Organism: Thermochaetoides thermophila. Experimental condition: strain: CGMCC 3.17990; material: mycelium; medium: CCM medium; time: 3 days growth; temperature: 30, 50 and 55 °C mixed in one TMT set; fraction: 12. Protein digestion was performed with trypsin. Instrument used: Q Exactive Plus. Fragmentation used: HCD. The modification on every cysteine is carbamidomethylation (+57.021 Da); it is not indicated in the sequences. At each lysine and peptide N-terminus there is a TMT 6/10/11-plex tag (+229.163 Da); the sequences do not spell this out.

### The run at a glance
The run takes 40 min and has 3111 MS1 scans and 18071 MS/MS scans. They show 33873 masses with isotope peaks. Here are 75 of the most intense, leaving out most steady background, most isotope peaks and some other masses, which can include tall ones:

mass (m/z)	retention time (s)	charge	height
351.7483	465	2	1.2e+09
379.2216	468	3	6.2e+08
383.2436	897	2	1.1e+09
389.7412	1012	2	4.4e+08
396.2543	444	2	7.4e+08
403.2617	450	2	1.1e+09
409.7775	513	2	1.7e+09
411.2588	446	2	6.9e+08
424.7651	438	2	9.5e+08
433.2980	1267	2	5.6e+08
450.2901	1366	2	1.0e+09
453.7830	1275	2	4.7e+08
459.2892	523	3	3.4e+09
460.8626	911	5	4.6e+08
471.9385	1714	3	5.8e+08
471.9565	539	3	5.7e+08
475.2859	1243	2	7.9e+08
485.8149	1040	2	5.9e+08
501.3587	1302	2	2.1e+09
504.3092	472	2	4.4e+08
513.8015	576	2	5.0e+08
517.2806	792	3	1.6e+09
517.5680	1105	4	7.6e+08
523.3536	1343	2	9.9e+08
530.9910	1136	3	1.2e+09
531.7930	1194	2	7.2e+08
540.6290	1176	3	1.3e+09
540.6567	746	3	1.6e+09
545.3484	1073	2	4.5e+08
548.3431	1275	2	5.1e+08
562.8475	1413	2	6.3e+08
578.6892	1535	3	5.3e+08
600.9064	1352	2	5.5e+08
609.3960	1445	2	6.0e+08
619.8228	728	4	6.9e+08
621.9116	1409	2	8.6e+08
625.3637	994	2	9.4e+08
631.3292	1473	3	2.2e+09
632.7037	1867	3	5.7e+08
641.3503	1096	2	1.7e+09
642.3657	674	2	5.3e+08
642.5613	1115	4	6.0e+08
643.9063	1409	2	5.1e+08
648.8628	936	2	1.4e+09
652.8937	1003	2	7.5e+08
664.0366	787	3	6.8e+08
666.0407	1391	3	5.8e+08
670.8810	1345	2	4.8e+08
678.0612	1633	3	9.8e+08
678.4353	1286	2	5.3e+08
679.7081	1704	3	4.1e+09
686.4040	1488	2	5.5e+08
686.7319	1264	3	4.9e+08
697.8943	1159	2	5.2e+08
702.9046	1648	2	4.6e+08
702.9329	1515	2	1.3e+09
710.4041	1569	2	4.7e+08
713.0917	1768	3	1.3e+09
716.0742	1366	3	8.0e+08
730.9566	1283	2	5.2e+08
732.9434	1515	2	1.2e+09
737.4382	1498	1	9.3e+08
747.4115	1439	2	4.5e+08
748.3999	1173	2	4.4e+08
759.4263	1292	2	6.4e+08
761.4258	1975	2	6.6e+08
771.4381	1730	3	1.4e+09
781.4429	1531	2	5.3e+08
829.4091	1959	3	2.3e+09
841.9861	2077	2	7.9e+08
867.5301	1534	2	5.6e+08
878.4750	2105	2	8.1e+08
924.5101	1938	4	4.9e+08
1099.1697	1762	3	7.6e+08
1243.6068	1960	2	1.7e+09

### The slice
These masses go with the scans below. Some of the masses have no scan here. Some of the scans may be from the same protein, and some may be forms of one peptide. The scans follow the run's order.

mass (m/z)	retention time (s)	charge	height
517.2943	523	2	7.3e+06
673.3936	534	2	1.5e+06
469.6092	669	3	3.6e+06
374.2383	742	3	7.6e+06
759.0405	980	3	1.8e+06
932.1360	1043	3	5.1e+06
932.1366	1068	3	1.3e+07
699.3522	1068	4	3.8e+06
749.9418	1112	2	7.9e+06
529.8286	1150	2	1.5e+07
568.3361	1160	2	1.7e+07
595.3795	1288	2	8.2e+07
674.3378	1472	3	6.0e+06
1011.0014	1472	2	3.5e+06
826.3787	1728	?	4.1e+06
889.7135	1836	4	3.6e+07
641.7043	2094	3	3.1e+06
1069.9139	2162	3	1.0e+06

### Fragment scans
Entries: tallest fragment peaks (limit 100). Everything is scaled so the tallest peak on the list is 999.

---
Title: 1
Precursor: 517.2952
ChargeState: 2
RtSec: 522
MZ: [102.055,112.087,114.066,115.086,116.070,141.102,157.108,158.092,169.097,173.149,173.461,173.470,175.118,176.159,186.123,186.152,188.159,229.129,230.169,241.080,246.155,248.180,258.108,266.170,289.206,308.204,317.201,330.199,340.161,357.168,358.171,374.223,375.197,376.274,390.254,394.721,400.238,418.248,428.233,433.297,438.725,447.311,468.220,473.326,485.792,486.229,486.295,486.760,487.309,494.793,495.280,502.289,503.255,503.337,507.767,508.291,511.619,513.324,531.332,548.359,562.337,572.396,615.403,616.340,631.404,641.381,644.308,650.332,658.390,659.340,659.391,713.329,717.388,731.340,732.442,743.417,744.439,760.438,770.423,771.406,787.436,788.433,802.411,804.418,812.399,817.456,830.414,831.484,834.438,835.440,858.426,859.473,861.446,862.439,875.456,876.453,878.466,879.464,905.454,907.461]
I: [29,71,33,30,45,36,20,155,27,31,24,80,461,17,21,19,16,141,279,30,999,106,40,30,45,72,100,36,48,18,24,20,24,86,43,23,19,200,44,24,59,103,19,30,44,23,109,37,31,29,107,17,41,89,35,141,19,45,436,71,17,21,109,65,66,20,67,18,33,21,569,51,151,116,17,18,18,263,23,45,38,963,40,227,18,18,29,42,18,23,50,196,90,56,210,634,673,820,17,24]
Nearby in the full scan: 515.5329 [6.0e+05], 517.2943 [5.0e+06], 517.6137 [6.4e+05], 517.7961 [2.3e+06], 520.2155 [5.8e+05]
Peptide candidates:
  STLQEAR: 0.99
Annotation:
246.16  y2+
788.43  b5+
659.39  b4+
175.12  y1+
531.33  b3+
230.17  whole tag
760.44  a5+
418.25  b2+
859.47  b6+
158.09  y1-NH3+
717.39  y6+
229.13  y2-NH3+
508.29  precursor-H2O++
317.20  b1+
503.34  a3+
112.09  imm(R-NH3)
616.34  y5+
513.32  b3-H2O+
771.41  b5-NH3+
289.21  a1+
390.25  a2+
503.26  y4+
258.11  internal QE
102.06  imm(E)
375.20  y3+
358.17  y3-NH3+
770.42  b5-H2O+
486.23  y4-NH3+
641.38  b4-H2O+
157.11  y1-H2O+
400.24  b2-H2O+

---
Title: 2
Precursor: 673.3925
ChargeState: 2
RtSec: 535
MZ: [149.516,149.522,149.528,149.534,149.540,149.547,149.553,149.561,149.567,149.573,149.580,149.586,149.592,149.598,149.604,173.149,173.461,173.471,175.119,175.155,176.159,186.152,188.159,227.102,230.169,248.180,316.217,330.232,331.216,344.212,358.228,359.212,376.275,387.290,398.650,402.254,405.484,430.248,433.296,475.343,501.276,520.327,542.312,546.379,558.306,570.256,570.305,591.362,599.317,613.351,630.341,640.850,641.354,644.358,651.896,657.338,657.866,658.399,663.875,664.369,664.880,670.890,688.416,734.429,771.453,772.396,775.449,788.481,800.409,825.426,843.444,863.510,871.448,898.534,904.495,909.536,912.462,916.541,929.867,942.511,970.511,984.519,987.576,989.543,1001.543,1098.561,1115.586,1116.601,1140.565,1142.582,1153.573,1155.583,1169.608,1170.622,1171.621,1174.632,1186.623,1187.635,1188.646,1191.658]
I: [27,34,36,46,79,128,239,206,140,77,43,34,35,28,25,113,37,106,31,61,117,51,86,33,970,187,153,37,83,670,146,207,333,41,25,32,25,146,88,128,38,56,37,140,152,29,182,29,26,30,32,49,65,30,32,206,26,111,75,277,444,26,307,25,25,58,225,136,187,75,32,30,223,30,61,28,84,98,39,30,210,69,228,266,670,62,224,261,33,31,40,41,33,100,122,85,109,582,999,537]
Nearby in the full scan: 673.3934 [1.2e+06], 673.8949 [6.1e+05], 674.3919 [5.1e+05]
Peptide candidates:
  EAQNQAVK: 0.99
Annotation:
230.17  whole tag
664.88  precursor-NH3++
376.28  y1+
987.58  y7+
871.45  b6+
970.51  b7+
359.21  b1+
800.41  b5+
558.31  b3+
430.25  b2+
546.38  y3+
788.48  y5+
475.34  y2+
916.54  y6+
331.22  a1+
402.25  a2+
843.44  a6+
942.51  a7+
771.45  y5-NH3+

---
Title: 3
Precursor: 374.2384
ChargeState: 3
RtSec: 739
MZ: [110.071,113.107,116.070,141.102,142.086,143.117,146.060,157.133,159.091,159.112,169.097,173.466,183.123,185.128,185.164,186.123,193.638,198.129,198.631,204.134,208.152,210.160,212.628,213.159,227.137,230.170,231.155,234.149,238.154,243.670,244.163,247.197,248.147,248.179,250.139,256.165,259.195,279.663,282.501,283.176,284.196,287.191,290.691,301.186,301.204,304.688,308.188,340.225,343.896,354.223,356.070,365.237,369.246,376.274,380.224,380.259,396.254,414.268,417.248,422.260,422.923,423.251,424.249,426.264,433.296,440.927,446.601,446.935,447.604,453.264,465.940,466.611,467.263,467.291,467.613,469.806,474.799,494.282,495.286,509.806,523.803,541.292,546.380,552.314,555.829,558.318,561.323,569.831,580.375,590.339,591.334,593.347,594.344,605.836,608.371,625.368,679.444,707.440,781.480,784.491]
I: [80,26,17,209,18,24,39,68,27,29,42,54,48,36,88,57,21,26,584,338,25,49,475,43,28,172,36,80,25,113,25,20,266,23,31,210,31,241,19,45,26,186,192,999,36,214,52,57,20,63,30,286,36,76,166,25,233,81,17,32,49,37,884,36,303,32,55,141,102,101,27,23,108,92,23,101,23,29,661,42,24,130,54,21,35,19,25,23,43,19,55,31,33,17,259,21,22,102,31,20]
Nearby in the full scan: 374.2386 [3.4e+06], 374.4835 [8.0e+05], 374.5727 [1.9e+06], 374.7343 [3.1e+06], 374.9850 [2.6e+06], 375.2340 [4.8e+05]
Peptide candidates: unidentified

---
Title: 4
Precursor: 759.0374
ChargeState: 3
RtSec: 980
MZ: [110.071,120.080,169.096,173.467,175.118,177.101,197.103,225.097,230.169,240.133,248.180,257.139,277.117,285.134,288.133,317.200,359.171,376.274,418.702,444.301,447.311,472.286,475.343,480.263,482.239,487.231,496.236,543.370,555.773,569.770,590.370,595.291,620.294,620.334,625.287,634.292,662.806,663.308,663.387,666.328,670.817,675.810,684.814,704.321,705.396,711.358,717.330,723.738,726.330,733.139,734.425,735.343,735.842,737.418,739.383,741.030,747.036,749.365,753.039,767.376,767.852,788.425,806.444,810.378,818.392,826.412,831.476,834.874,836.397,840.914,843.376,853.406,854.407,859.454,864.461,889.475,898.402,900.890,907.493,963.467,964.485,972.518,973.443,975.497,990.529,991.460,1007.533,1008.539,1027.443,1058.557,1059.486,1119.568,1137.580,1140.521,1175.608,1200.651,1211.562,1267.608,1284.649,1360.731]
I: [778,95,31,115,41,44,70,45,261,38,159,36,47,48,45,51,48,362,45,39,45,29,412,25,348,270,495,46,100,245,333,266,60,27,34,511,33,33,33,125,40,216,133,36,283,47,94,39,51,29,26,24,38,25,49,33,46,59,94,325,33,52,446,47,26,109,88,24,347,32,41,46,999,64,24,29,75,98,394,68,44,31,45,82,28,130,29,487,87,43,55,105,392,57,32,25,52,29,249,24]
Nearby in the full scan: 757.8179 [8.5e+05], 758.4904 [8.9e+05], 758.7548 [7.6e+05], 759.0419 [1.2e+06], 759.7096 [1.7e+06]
Peptide candidates:
  SYDATSHFETTTDDVK: 0.99
Annotation:
854.41  b6+
110.07  imm(H)
634.29  b9++
496.24  b7++
1008.54  y7+
806.44  y5+
475.34  y2+
907.49  y6+
1137.58  y8+
376.27  y1+
836.40  b6-H2O+
590.37  y3+
767.38  b5+
705.40  y4+
487.23  b7-H2O++
595.29  b3+
230.17  whole tag
1284.65  y9+
569.77  b8++
675.81  b10-H2O++
684.81  b10++
991.46  b7+
666.33  b4+
826.41  a6+
1119.57  y8-H2O+
900.89  b14++
120.08  imm(F)
753.04  precursor-H2O+++
197.10  internal SH-CO
963.47  a7+
749.37  b5-H2O+
317.20  b1+
726.33  b11-H2O++
739.38  a5+
285.13  internal HF
711.36  y10++
277.12  internal FE
225.10  internal SH
843.38  b13++
735.84  b11++ 13C
257.14  internal HF-CO
625.29  b9-H2O++
840.91  y13++
889.48  y6-H2O+
990.53  y7-H2O+
480.26  b2+
735.34  b11++

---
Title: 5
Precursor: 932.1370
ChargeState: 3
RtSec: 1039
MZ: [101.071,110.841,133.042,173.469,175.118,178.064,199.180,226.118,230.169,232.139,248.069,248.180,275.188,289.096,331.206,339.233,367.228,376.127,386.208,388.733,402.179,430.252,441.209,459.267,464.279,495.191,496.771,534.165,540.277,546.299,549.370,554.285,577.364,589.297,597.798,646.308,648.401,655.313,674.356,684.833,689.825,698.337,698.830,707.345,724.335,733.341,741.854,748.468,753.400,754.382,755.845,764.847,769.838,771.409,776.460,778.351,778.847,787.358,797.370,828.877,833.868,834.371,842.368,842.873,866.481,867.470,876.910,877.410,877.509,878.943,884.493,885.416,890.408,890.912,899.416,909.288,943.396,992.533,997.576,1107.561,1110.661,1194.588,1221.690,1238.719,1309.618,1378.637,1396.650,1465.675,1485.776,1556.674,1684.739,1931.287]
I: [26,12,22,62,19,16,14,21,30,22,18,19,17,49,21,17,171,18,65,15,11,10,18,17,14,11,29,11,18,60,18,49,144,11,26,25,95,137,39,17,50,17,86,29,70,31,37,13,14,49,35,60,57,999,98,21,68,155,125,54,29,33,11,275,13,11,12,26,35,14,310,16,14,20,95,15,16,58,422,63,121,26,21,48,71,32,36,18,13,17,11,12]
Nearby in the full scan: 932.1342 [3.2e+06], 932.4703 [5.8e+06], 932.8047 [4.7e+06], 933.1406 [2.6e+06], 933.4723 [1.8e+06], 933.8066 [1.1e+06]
Peptide candidates:
  HPIAQTN[Deamidated]DSDSCQIIIPQSQVGR: 0.99
Annotation:
771.41  y7+
997.58  y9+
884.49  y8+
842.87  b13++
367.23  b1+
577.36  b3+
655.31  b10++
1110.66  y10+
776.46  b5+
648.40  b4+
899.42  b14++
698.83  b11++
1309.62  b10+
778.85  b12++
386.21  y7++
1107.56  b8+
546.30  y5+
992.53  b7+
769.84  b12-H2O++
689.83  b11-H2O++
754.38  y7-NH3+
289.10  internal CQ
554.29  b8++
1238.72  y11+
674.36  y6+
1396.65  b11+
877.51  b6+
834.37  b13-H2O++ 13C
1378.64  b11-H2O+
230.17  whole tag
833.87  b13-H2O++
496.77  b7++
597.80  b9++
1194.59  b9+
101.07  imm(Q)
646.31  b10-H2O++
232.14  y2+
133.04  imm(C(cam))
1221.69  y11-NH3+
331.21  y3+
226.12  internal PQ
890.91  b14-H2O++ 13C
175.12  y1+
376.13  internal SCQ
248.07  internal SC
540.28  internal PQSQV
441.21  internal PQSQ
549.37  a3+
459.27  y4+
1556.67  b12+
339.23  a1+
388.73  b5++
890.41  b14-H2O++
753.40  y7-H2O+
464.28  b2+
1485.78  y13+
748.47  a5+
866.48  y8-H2O+
867.47  y8-NH3+
402.18  internal CQI
1684.74  b13+
430.25  b6-H2O++

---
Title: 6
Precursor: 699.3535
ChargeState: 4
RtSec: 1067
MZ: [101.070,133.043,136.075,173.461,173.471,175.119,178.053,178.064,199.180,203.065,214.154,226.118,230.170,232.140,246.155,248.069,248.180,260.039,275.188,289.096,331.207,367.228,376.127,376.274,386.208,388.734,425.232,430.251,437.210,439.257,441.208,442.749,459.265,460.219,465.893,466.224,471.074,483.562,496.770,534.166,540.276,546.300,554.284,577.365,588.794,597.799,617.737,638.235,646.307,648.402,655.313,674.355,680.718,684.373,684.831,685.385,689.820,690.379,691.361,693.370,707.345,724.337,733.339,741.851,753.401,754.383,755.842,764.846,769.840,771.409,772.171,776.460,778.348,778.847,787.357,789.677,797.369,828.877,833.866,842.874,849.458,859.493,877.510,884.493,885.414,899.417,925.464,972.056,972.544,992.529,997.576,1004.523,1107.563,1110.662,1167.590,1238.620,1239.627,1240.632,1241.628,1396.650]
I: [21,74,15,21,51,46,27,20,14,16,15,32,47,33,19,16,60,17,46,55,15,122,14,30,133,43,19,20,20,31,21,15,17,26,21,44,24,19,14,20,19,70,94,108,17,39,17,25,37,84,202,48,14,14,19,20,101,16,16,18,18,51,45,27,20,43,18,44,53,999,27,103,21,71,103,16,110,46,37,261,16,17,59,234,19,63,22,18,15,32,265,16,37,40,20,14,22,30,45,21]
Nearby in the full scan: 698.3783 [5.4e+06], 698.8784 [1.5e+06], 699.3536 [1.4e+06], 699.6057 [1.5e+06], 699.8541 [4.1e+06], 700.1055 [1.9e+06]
The same neutral mass as scan 5, at another charge and at about the same time. Shared peaks include that scan's y4+, y5+, y6+, y7+, y7++, y8+, y9+ and y10+.
Peptide candidates:
  HPIAQTN[Deamidated]DSDSCQIIIPQSQVGR: 0.99
Annotation:
771.41  y7+
997.58  y9+
842.87  b13++
884.49  y8+
655.31  b10++
386.21  y7++
367.23  b1+
577.37  b3+
776.46  b5+
689.82  b11-H2O++
554.28  b8++
648.40  b4+
133.04  imm(C(cam))
778.85  b12++
546.30  y5+
899.42  b14++
877.51  b6+
289.10  internal CQ
769.84  b12-H2O++
674.36  y6+
230.17  whole tag
175.12  y1+
388.73  b5++
754.38  y7-NH3+
1110.66  y10+
597.80  b9++
646.31  b10-H2O++
1107.56  b8+
833.87  b13-H2O++
232.14  y2+
992.53  b7+
226.12  internal PQ
439.26  b6++
101.07  imm(Q)
1396.65  b11+
441.21  internal PQSQ
753.40  y7-H2O+
430.25  b6-H2O++
540.28  internal PQSQV
588.79  b9-H2O++
459.27  y4+
859.49  b6-H2O+
248.07  internal SC
203.07  internal DS
691.36  y12-NH3++
331.21  y3+
442.75  y8++
496.77  b7++
376.13  internal SCQ

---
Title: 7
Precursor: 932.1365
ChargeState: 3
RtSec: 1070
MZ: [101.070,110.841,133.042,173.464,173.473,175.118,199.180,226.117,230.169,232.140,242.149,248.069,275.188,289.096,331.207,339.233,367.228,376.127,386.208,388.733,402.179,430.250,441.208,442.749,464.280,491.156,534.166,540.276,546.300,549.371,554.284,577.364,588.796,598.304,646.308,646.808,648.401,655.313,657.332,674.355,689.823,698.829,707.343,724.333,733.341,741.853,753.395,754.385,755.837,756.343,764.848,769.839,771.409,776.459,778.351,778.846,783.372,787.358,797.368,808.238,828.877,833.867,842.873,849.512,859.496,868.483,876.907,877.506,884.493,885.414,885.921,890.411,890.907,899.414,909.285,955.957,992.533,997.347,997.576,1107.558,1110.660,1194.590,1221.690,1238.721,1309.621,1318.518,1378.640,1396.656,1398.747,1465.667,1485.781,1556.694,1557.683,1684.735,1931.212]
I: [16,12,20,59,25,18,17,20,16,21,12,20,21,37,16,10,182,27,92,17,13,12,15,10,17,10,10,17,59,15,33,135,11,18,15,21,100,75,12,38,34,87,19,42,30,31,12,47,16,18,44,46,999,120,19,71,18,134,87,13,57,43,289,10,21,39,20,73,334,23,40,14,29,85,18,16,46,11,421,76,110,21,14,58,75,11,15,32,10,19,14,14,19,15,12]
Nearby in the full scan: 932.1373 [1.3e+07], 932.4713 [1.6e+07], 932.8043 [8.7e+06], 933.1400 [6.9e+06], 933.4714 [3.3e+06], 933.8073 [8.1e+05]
Same precursor as scan 5. Shared peaks include that scan's y6+, y7+, y7++, y8+, y9+, y10+, y11+ and y13+.
Peptide candidates:
  HPIAQTN[Deamidated]DSDSCQIIIPQSQVGR: 0.99
Annotation:
771.41  y7+
997.58  y9+
884.49  y8+
842.87  b13++
367.23  b1+
577.36  b3+
776.46  b5+
1110.66  y10+
648.40  b4+
386.21  y7++
698.83  b11++
899.41  b14++
1107.56  b8+
1309.62  b10+
655.31  b10++
877.51  b6+
778.85  b12++
546.30  y5+
1238.72  y11+
754.39  y7-NH3+
769.84  b12-H2O++
992.53  b7+
833.87  b13-H2O++
674.36  y6+
289.10  internal CQ
689.82  b11-H2O++
554.28  b8++
1396.66  b11+
890.91  b14-NH3++
376.13  internal SCQ
646.81  b10-H2O++ 13C
232.14  y2+
859.50  b6-H2O+
1194.59  b9+
226.12  internal PQ
248.07  internal SC
133.04  imm(C(cam))
175.12  y1+
464.28  b2+
540.28  internal PQSQV
388.73  b5++
230.17  whole tag
101.07  imm(Q)
955.96  b15++
331.21  y3+
549.37  a3+
646.31  b10-H2O++
1684.74  b13+
441.21  internal PQSQ
1378.64  b11-H2O+
1221.69  y11-NH3+
1556.69  b12+
890.41  b14-H2O++
1485.78  y13+
402.18  internal CQI
657.33  y6-NH3+
753.40  y7-H2O+
430.25  b6-H2O++
242.15  internal QI
588.80  b9-H2O++
339.23  a1+
491.16  internal DSCQ
1398.75  y12+
442.75  y8++
849.51  a6+

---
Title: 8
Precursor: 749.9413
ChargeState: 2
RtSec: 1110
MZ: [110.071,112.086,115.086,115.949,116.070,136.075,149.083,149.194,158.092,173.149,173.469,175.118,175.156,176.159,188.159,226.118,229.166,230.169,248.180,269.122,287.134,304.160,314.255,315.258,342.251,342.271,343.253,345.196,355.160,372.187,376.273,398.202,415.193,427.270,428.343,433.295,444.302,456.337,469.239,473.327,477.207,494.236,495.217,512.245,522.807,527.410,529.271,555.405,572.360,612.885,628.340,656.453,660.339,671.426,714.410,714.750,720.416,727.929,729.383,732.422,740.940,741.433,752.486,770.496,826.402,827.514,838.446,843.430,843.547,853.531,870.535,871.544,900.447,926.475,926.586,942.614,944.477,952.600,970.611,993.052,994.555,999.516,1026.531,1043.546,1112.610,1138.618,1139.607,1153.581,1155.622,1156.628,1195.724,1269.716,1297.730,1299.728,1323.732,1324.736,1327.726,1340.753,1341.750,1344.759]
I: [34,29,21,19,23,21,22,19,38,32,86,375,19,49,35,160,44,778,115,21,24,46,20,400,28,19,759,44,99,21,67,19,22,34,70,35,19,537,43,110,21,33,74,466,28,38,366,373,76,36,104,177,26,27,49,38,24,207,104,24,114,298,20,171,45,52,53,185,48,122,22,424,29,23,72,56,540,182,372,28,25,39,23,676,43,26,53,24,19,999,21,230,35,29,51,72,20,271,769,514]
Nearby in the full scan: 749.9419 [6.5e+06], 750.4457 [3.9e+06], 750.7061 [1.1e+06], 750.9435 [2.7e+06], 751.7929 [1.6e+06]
Peptide candidates:
  IIVTNTVPQER: 0.99
Annotation:
1156.63  y10+
230.17  whole tag
343.25  b1+
1043.55  y9+
944.48  y8+
456.34  b2+
512.25  y4-NH3+
871.54  b6+
315.26  a1+
175.12  y1+
555.41  b3+
970.61  b7+
529.27  y4+
741.43  precursor-NH3++
843.43  y7+
952.60  b7-H2O+
656.45  b4+
770.50  b5+
226.12  internal PQ
853.53  b6-H2O+
740.94  precursor-H2O++
729.38  y6+
628.34  y5+
355.16  internal PQE
428.34  a2+
942.61  a7+
1139.61  y10-NH3+
843.55  a6+
304.16  y2+
826.40  y7-NH3+
158.09  y1-NH3+
527.41  a3+
112.09  imm(R-NH3)
1138.62  y10-H2O+
287.13  y2-NH3+
415.19  y3-NH3+
1195.72  b9+
752.49  b5-H2O+

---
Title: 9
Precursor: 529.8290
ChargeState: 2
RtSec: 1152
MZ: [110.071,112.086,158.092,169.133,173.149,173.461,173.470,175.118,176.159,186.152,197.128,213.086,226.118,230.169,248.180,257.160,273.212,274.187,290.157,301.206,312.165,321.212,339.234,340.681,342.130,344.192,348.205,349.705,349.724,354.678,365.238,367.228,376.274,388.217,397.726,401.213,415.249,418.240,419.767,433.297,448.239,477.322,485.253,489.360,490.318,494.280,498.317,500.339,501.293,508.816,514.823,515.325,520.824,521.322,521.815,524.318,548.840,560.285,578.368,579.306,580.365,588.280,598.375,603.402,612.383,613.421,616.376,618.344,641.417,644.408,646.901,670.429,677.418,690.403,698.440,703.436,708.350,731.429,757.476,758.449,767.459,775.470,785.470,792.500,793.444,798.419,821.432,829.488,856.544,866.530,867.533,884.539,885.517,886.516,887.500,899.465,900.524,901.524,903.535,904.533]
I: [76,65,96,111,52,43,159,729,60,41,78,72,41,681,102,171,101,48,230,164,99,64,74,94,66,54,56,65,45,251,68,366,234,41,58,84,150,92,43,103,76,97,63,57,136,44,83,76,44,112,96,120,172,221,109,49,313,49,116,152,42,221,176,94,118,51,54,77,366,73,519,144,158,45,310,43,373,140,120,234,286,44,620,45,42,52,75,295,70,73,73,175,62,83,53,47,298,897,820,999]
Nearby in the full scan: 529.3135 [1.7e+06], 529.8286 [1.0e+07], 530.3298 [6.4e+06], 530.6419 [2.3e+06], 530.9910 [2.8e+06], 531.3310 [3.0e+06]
Peptide candidates:
  ANLLGSVR: 0.98
Annotation:
175.12  y1+
230.17  whole tag
785.47  b6+
641.42  b4+
698.44  b5+
767.46  b6-H2O+
758.45  y7+
521.32  precursor-H2O++ 13C
884.54  b7+
520.82  precursor-H2O++
257.16  y2-NH3+
301.21  b1+
415.25  b2+
757.48  a6+
273.21  a1+
158.09  y1-NH3+
418.24  y4+
401.21  y4-NH3+
500.34  a3+
867.53  b7-H2O+ 13C
866.53  b7-H2O+
644.41  y6+
856.54  a7+
112.09  imm(R-NH3)
344.19  y3-NH3+
613.42  a4+
274.19  y2+

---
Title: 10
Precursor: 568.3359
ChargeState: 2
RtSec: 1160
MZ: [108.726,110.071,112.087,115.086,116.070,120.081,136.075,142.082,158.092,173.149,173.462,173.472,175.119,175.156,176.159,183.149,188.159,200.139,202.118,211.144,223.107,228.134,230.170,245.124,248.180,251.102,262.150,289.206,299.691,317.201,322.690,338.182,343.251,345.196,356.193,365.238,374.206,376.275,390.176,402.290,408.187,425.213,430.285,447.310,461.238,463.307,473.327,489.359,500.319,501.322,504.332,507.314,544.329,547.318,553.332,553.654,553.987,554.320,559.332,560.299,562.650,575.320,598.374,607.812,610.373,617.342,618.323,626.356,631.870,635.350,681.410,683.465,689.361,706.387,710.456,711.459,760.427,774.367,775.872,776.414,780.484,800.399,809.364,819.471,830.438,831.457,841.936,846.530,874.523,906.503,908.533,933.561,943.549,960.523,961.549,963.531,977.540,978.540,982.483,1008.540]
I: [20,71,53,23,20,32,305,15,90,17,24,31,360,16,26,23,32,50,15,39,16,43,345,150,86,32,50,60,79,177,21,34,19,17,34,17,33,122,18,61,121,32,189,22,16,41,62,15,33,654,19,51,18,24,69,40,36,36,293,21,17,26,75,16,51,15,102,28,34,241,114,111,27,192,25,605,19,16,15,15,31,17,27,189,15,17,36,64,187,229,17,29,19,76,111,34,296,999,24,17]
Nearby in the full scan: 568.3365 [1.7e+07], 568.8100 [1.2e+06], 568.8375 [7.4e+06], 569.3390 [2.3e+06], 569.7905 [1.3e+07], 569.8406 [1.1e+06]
Peptide candidates:
  SLAPLYSR: 0.99
Annotation:
501.32  b3+
711.46  b5+
175.12  y1+
230.17  whole tag
136.08  imm(Y)
559.33  precursor-H2O++
635.35  y5+
706.39  y6+
430.29  b2+
819.47  y7+
874.52  b6+
317.20  b1+
245.12  y2-NH3+
408.19  y3-NH3+
961.55  b7+
683.47  a5+
618.32  y5-NH3+
158.09  y1-NH3+
598.37  b4+
846.53  a6+
473.33  a3+
402.29  a2+
289.21  a1+
112.09  imm(R-NH3)
262.15  y2+
211.14  internal PL
374.21  internal PLY
425.21  y3+
251.10  internal YS
933.56  a7+
689.36  y6-NH3+
183.15  internal PL-CO
943.55  b7-H2O+
223.11  internal YS-CO
461.24  internal PLYS
617.34  y5-H2O+

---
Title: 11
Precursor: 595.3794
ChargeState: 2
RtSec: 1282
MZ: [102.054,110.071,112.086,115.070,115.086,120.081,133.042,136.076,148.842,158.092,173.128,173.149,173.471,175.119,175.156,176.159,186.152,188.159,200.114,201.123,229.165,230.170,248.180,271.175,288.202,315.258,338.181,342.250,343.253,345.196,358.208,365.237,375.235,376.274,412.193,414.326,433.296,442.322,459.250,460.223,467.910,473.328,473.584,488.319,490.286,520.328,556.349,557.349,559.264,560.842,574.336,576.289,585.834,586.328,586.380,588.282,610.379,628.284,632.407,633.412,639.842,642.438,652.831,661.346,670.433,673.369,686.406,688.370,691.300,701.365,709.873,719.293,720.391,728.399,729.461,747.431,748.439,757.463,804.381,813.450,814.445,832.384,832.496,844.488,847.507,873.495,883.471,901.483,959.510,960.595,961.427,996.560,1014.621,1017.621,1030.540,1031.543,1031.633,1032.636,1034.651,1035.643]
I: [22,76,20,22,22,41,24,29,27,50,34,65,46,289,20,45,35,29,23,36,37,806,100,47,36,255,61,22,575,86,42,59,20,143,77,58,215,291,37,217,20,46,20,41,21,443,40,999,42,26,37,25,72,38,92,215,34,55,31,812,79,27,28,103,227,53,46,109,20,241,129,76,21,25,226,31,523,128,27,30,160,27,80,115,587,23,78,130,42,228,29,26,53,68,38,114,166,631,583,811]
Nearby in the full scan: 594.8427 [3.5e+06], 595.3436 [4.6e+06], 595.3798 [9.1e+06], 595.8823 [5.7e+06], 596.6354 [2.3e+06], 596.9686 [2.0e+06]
Peptide candidates:
  LVDISGK: 0.99
Annotation:
557.35  b3+
633.41  y4+
230.17  whole tag
847.51  y6+
343.25  b1+
748.44  y5+
520.33  y3+
442.32  b2+
315.26  a1+
670.43  b4+
433.30  y2+
376.27  y1+
757.46  b5+
586.38  precursor-H2O++
414.33  a2+
642.44  a4+
Another precursor seems to contribute: DDQILSLR (2+), giving y1+ 175.12, y2+ 288.20, y3+ 375.24, b2+ 460.22, y4+ 488.32, b3+ 588.28, b4+ 701.37, y6+ 729.46, b5+ 814.45, y7+ 844.49, b6+ 901.48

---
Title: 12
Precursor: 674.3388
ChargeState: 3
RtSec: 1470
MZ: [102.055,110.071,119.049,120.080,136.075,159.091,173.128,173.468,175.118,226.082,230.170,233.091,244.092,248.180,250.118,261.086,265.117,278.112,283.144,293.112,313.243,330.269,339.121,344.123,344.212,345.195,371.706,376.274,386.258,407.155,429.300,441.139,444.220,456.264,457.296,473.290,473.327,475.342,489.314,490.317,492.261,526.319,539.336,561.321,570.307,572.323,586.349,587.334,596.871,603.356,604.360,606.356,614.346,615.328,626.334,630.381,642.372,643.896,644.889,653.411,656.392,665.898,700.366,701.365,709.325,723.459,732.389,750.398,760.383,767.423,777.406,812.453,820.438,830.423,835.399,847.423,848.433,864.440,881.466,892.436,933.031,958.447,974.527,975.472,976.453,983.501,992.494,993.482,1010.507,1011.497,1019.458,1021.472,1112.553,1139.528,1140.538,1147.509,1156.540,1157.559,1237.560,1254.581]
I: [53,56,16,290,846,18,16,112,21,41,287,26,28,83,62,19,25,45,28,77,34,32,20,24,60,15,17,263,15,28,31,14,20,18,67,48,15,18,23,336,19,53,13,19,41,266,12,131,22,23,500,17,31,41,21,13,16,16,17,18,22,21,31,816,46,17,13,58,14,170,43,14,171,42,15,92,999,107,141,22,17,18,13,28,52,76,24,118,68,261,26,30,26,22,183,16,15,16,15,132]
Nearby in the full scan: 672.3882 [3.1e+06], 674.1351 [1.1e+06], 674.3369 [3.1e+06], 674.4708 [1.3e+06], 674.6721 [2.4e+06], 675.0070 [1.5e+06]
Peptide candidates:
  NIDEFYENYNNK: 0.99
Annotation:
848.43  b5+
136.08  imm(Y)
701.37  b4+
604.36  y3+
490.32  y2+
120.08  imm(F)
230.17  whole tag
572.32  b3+
376.27  y1+
1011.50  b6+
1140.54  b7+
820.44  a5+
767.42  y4+
881.47  y5+
1254.58  b8+
587.33  y3-NH3+
993.48  b6-H2O+
864.44  y5-NH3+
293.11  internal YE
983.50  a6+
1010.51  y6+
457.30  b2+
250.12  internal NY-CO
344.21  b1+
750.40  y4-NH3+
102.06  imm(E)
473.29  y2-NH3+
278.11  internal NY
830.42  b5-H2O+
226.08  internal EN-H2O
429.30  a2+
244.09  internal EN
407.16  internal YEN
265.12  internal YE-CO
992.49  y6-H2O+
1237.56  b8-NH3+
1156.54  y7-NH3+
586.35  y3-H2O+

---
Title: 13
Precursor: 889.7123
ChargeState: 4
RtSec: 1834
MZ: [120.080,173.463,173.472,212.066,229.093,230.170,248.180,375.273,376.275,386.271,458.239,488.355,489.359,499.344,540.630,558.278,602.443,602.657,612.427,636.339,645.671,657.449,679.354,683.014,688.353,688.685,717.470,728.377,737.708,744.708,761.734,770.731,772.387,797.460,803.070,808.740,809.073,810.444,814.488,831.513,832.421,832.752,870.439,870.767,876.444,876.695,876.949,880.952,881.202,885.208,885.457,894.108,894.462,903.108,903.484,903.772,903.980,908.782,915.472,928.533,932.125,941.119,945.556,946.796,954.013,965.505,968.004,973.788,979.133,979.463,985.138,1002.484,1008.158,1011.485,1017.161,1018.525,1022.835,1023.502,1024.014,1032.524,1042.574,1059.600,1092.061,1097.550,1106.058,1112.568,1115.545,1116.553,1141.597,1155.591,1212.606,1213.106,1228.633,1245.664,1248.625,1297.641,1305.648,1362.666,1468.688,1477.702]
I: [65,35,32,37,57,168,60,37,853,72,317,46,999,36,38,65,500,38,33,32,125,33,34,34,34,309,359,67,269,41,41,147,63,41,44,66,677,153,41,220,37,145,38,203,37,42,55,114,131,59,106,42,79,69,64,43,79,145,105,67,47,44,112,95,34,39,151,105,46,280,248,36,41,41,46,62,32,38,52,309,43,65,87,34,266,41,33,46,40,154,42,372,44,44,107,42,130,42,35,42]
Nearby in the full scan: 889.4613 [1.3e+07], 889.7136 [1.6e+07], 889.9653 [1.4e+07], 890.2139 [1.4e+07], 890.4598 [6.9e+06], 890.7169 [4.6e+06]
Peptide candidates: not identified

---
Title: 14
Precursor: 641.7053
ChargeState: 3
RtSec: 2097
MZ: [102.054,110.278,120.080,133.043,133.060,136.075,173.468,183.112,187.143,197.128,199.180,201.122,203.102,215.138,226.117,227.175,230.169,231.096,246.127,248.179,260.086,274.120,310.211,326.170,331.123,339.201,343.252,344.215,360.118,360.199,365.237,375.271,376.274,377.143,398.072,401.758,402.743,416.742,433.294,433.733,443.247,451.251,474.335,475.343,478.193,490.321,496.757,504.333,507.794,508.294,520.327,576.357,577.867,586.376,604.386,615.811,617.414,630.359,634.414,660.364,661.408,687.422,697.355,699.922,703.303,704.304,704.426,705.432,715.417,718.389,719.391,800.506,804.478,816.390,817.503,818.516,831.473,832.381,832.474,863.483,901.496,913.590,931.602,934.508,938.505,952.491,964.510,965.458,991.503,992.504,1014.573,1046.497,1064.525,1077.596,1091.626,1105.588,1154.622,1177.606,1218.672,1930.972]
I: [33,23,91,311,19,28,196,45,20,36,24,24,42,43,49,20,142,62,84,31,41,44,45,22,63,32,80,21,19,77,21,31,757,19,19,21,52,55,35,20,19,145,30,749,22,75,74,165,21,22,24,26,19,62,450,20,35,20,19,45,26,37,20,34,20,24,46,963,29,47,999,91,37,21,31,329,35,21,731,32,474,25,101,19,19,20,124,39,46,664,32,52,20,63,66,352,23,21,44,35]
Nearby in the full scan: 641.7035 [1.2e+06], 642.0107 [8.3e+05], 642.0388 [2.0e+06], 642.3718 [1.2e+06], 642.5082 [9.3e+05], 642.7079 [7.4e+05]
Peptide candidates:
  IFNDICLLTEVK: 0.99
Annotation:
719.39  b4+
705.43  y4+
376.27  y1+
475.34  y2+
832.47  b5+
992.50  b6+
604.39  y3+
1105.59  b7+
818.52  y5+
133.04  imm(C(cam))
230.17  whole tag
964.51  a6+
931.60  y6+
800.51  y5-H2O+
120.08  imm(F)
246.13  internal IC-CO
343.25  b1+
490.32  b2+
1091.63  y7+
1077.60  a7+
231.10  internal TE
586.38  y3-H2O+
1218.67  b8+
274.12  internal IC
215.14  internal LT
203.10  internal TE-CO
804.48  a5+
687.42  y4-H2O+
197.13  internal LT-H2O
102.05  imm(E)
913.59  y6-H2O+
199.18  internal LL-CO
344.22  y4-H2O++
227.18  internal LL
187.14  internal LT-CO
377.14  internal FND
443.25  internal LTEV

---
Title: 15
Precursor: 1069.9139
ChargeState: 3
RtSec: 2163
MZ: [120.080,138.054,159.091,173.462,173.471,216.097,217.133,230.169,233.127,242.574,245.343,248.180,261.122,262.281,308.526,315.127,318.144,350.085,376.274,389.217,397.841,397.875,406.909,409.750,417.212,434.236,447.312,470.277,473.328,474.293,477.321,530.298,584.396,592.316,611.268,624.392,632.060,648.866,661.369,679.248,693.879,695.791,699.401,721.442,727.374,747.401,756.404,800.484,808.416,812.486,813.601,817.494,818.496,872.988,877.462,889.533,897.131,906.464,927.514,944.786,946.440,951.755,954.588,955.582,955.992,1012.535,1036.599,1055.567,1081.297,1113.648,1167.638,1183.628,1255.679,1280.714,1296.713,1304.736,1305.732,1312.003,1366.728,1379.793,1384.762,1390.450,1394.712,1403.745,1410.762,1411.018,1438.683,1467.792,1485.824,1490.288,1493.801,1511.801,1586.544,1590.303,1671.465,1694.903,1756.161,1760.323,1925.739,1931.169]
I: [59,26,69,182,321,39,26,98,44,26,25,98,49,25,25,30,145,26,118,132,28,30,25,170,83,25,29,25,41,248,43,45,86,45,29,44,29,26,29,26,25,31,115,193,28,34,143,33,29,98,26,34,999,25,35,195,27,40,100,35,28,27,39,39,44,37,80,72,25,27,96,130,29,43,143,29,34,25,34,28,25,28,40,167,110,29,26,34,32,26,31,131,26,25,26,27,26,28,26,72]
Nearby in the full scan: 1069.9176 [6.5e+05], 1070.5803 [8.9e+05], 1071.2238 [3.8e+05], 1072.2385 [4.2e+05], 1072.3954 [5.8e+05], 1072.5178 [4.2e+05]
Peptide candidates:
  MIPQIDQQLNTPYGVLMFAPPFTK: 0.99
Annotation:
818.50  y5+
474.29  b2+
889.53  y6+
721.44  y4+
409.75  y5++
318.14  internal PYG
1296.71  b9+
1511.80  b11+
1183.63  b8+
376.27  y1+
699.40  b4+
1410.76  b10+
927.51  b6+
812.49  b5+
230.17  whole tag
1167.64  y8+
417.21  internal PYGV
1036.60  y7+
1055.57  b7+
120.08  imm(F)
261.12  internal PY
530.30  internal PYGVL
233.13  internal PY-CO
624.39  y3+
477.32  y2+
1280.71  y9+
216.10  internal NT
800.48  y5-H2O+
1493.80  b11-H2O+
1379.79  y10+

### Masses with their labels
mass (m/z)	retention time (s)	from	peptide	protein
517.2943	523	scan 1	STLQEAR	Golgi SNAP receptor complex member 1 (G0S0D5)
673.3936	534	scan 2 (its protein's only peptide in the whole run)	EAQNQAVK	LSM complex subunit LSm2 (G0RZN3) (rests on one peptide)
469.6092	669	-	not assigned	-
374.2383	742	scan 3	not assigned	-
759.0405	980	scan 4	SYDATSHFETTTDDVK	Rab GDP dissociation inhibitor (G0S8F2)
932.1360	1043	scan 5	HPIAQTN[Deamidated]DSDSCQIIIPQSQVGR	Rab GDP dissociation inhibitor (G0S8F2)
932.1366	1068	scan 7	HPIAQTN[Deamidated]DSDSCQIIIPQSQVGR	Rab GDP dissociation inhibitor (G0S8F2)
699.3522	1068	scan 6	HPIAQTN[Deamidated]DSDSCQIIIPQSQVGR	Rab GDP dissociation inhibitor (G0S8F2)
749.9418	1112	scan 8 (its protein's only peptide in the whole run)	IIVTNTVPQER	ribose-phosphate diphosphokinase (G0SGH0) (rests on one peptide)
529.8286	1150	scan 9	ANLLGSVR	Golgi SNAP receptor complex member 1 (G0S0D5)
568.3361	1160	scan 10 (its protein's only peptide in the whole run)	SLAPLYSR	MYND-type domain-containing protein (G0S2W8) (rests on one peptide)
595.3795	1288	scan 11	LVDISGK	Clathrin light chain (G0SGW5)
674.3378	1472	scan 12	NIDEFYENYNNK	Clathrin light chain (G0SGW5)
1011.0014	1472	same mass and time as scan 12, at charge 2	NIDEFYENYNNK	Clathrin light chain (G0SGW5)
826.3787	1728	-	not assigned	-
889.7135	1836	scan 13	not assigned	-
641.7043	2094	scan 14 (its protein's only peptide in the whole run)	IFNDICLLTEVK	Endosomal peripheral membrane protein (G0SAB9) (rests on one peptide)
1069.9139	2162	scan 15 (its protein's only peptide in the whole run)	MIPQIDQQLNTPYGVLMFAPPFTK	Uncharacterized protein (G0S347) (rests on one peptide)

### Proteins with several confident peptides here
- Scans 1 and 9: 2 peptides of Golgi SNAP receptor complex member 1 (CTHT_0009630, G0S0D5, Chaetomium thermophilum). These scans cover residues 100-106 and 109-116 of its 220 residues.
- Scans 4, 5, 6 and 7: 2 peptides of Rab GDP dissociation inhibitor (CTHT_0029670, G0S8F2, Chaetomium thermophilum). These scans cover residues 326-348 and 425-440 of its 465 residues.
- Scans 11 and 12: 2 peptides of Clathrin light chain (CTHT_0067810, G0SGW5, Chaetomium thermophilum). These scans cover residues 157-168 and 203-209 of its 242 residues.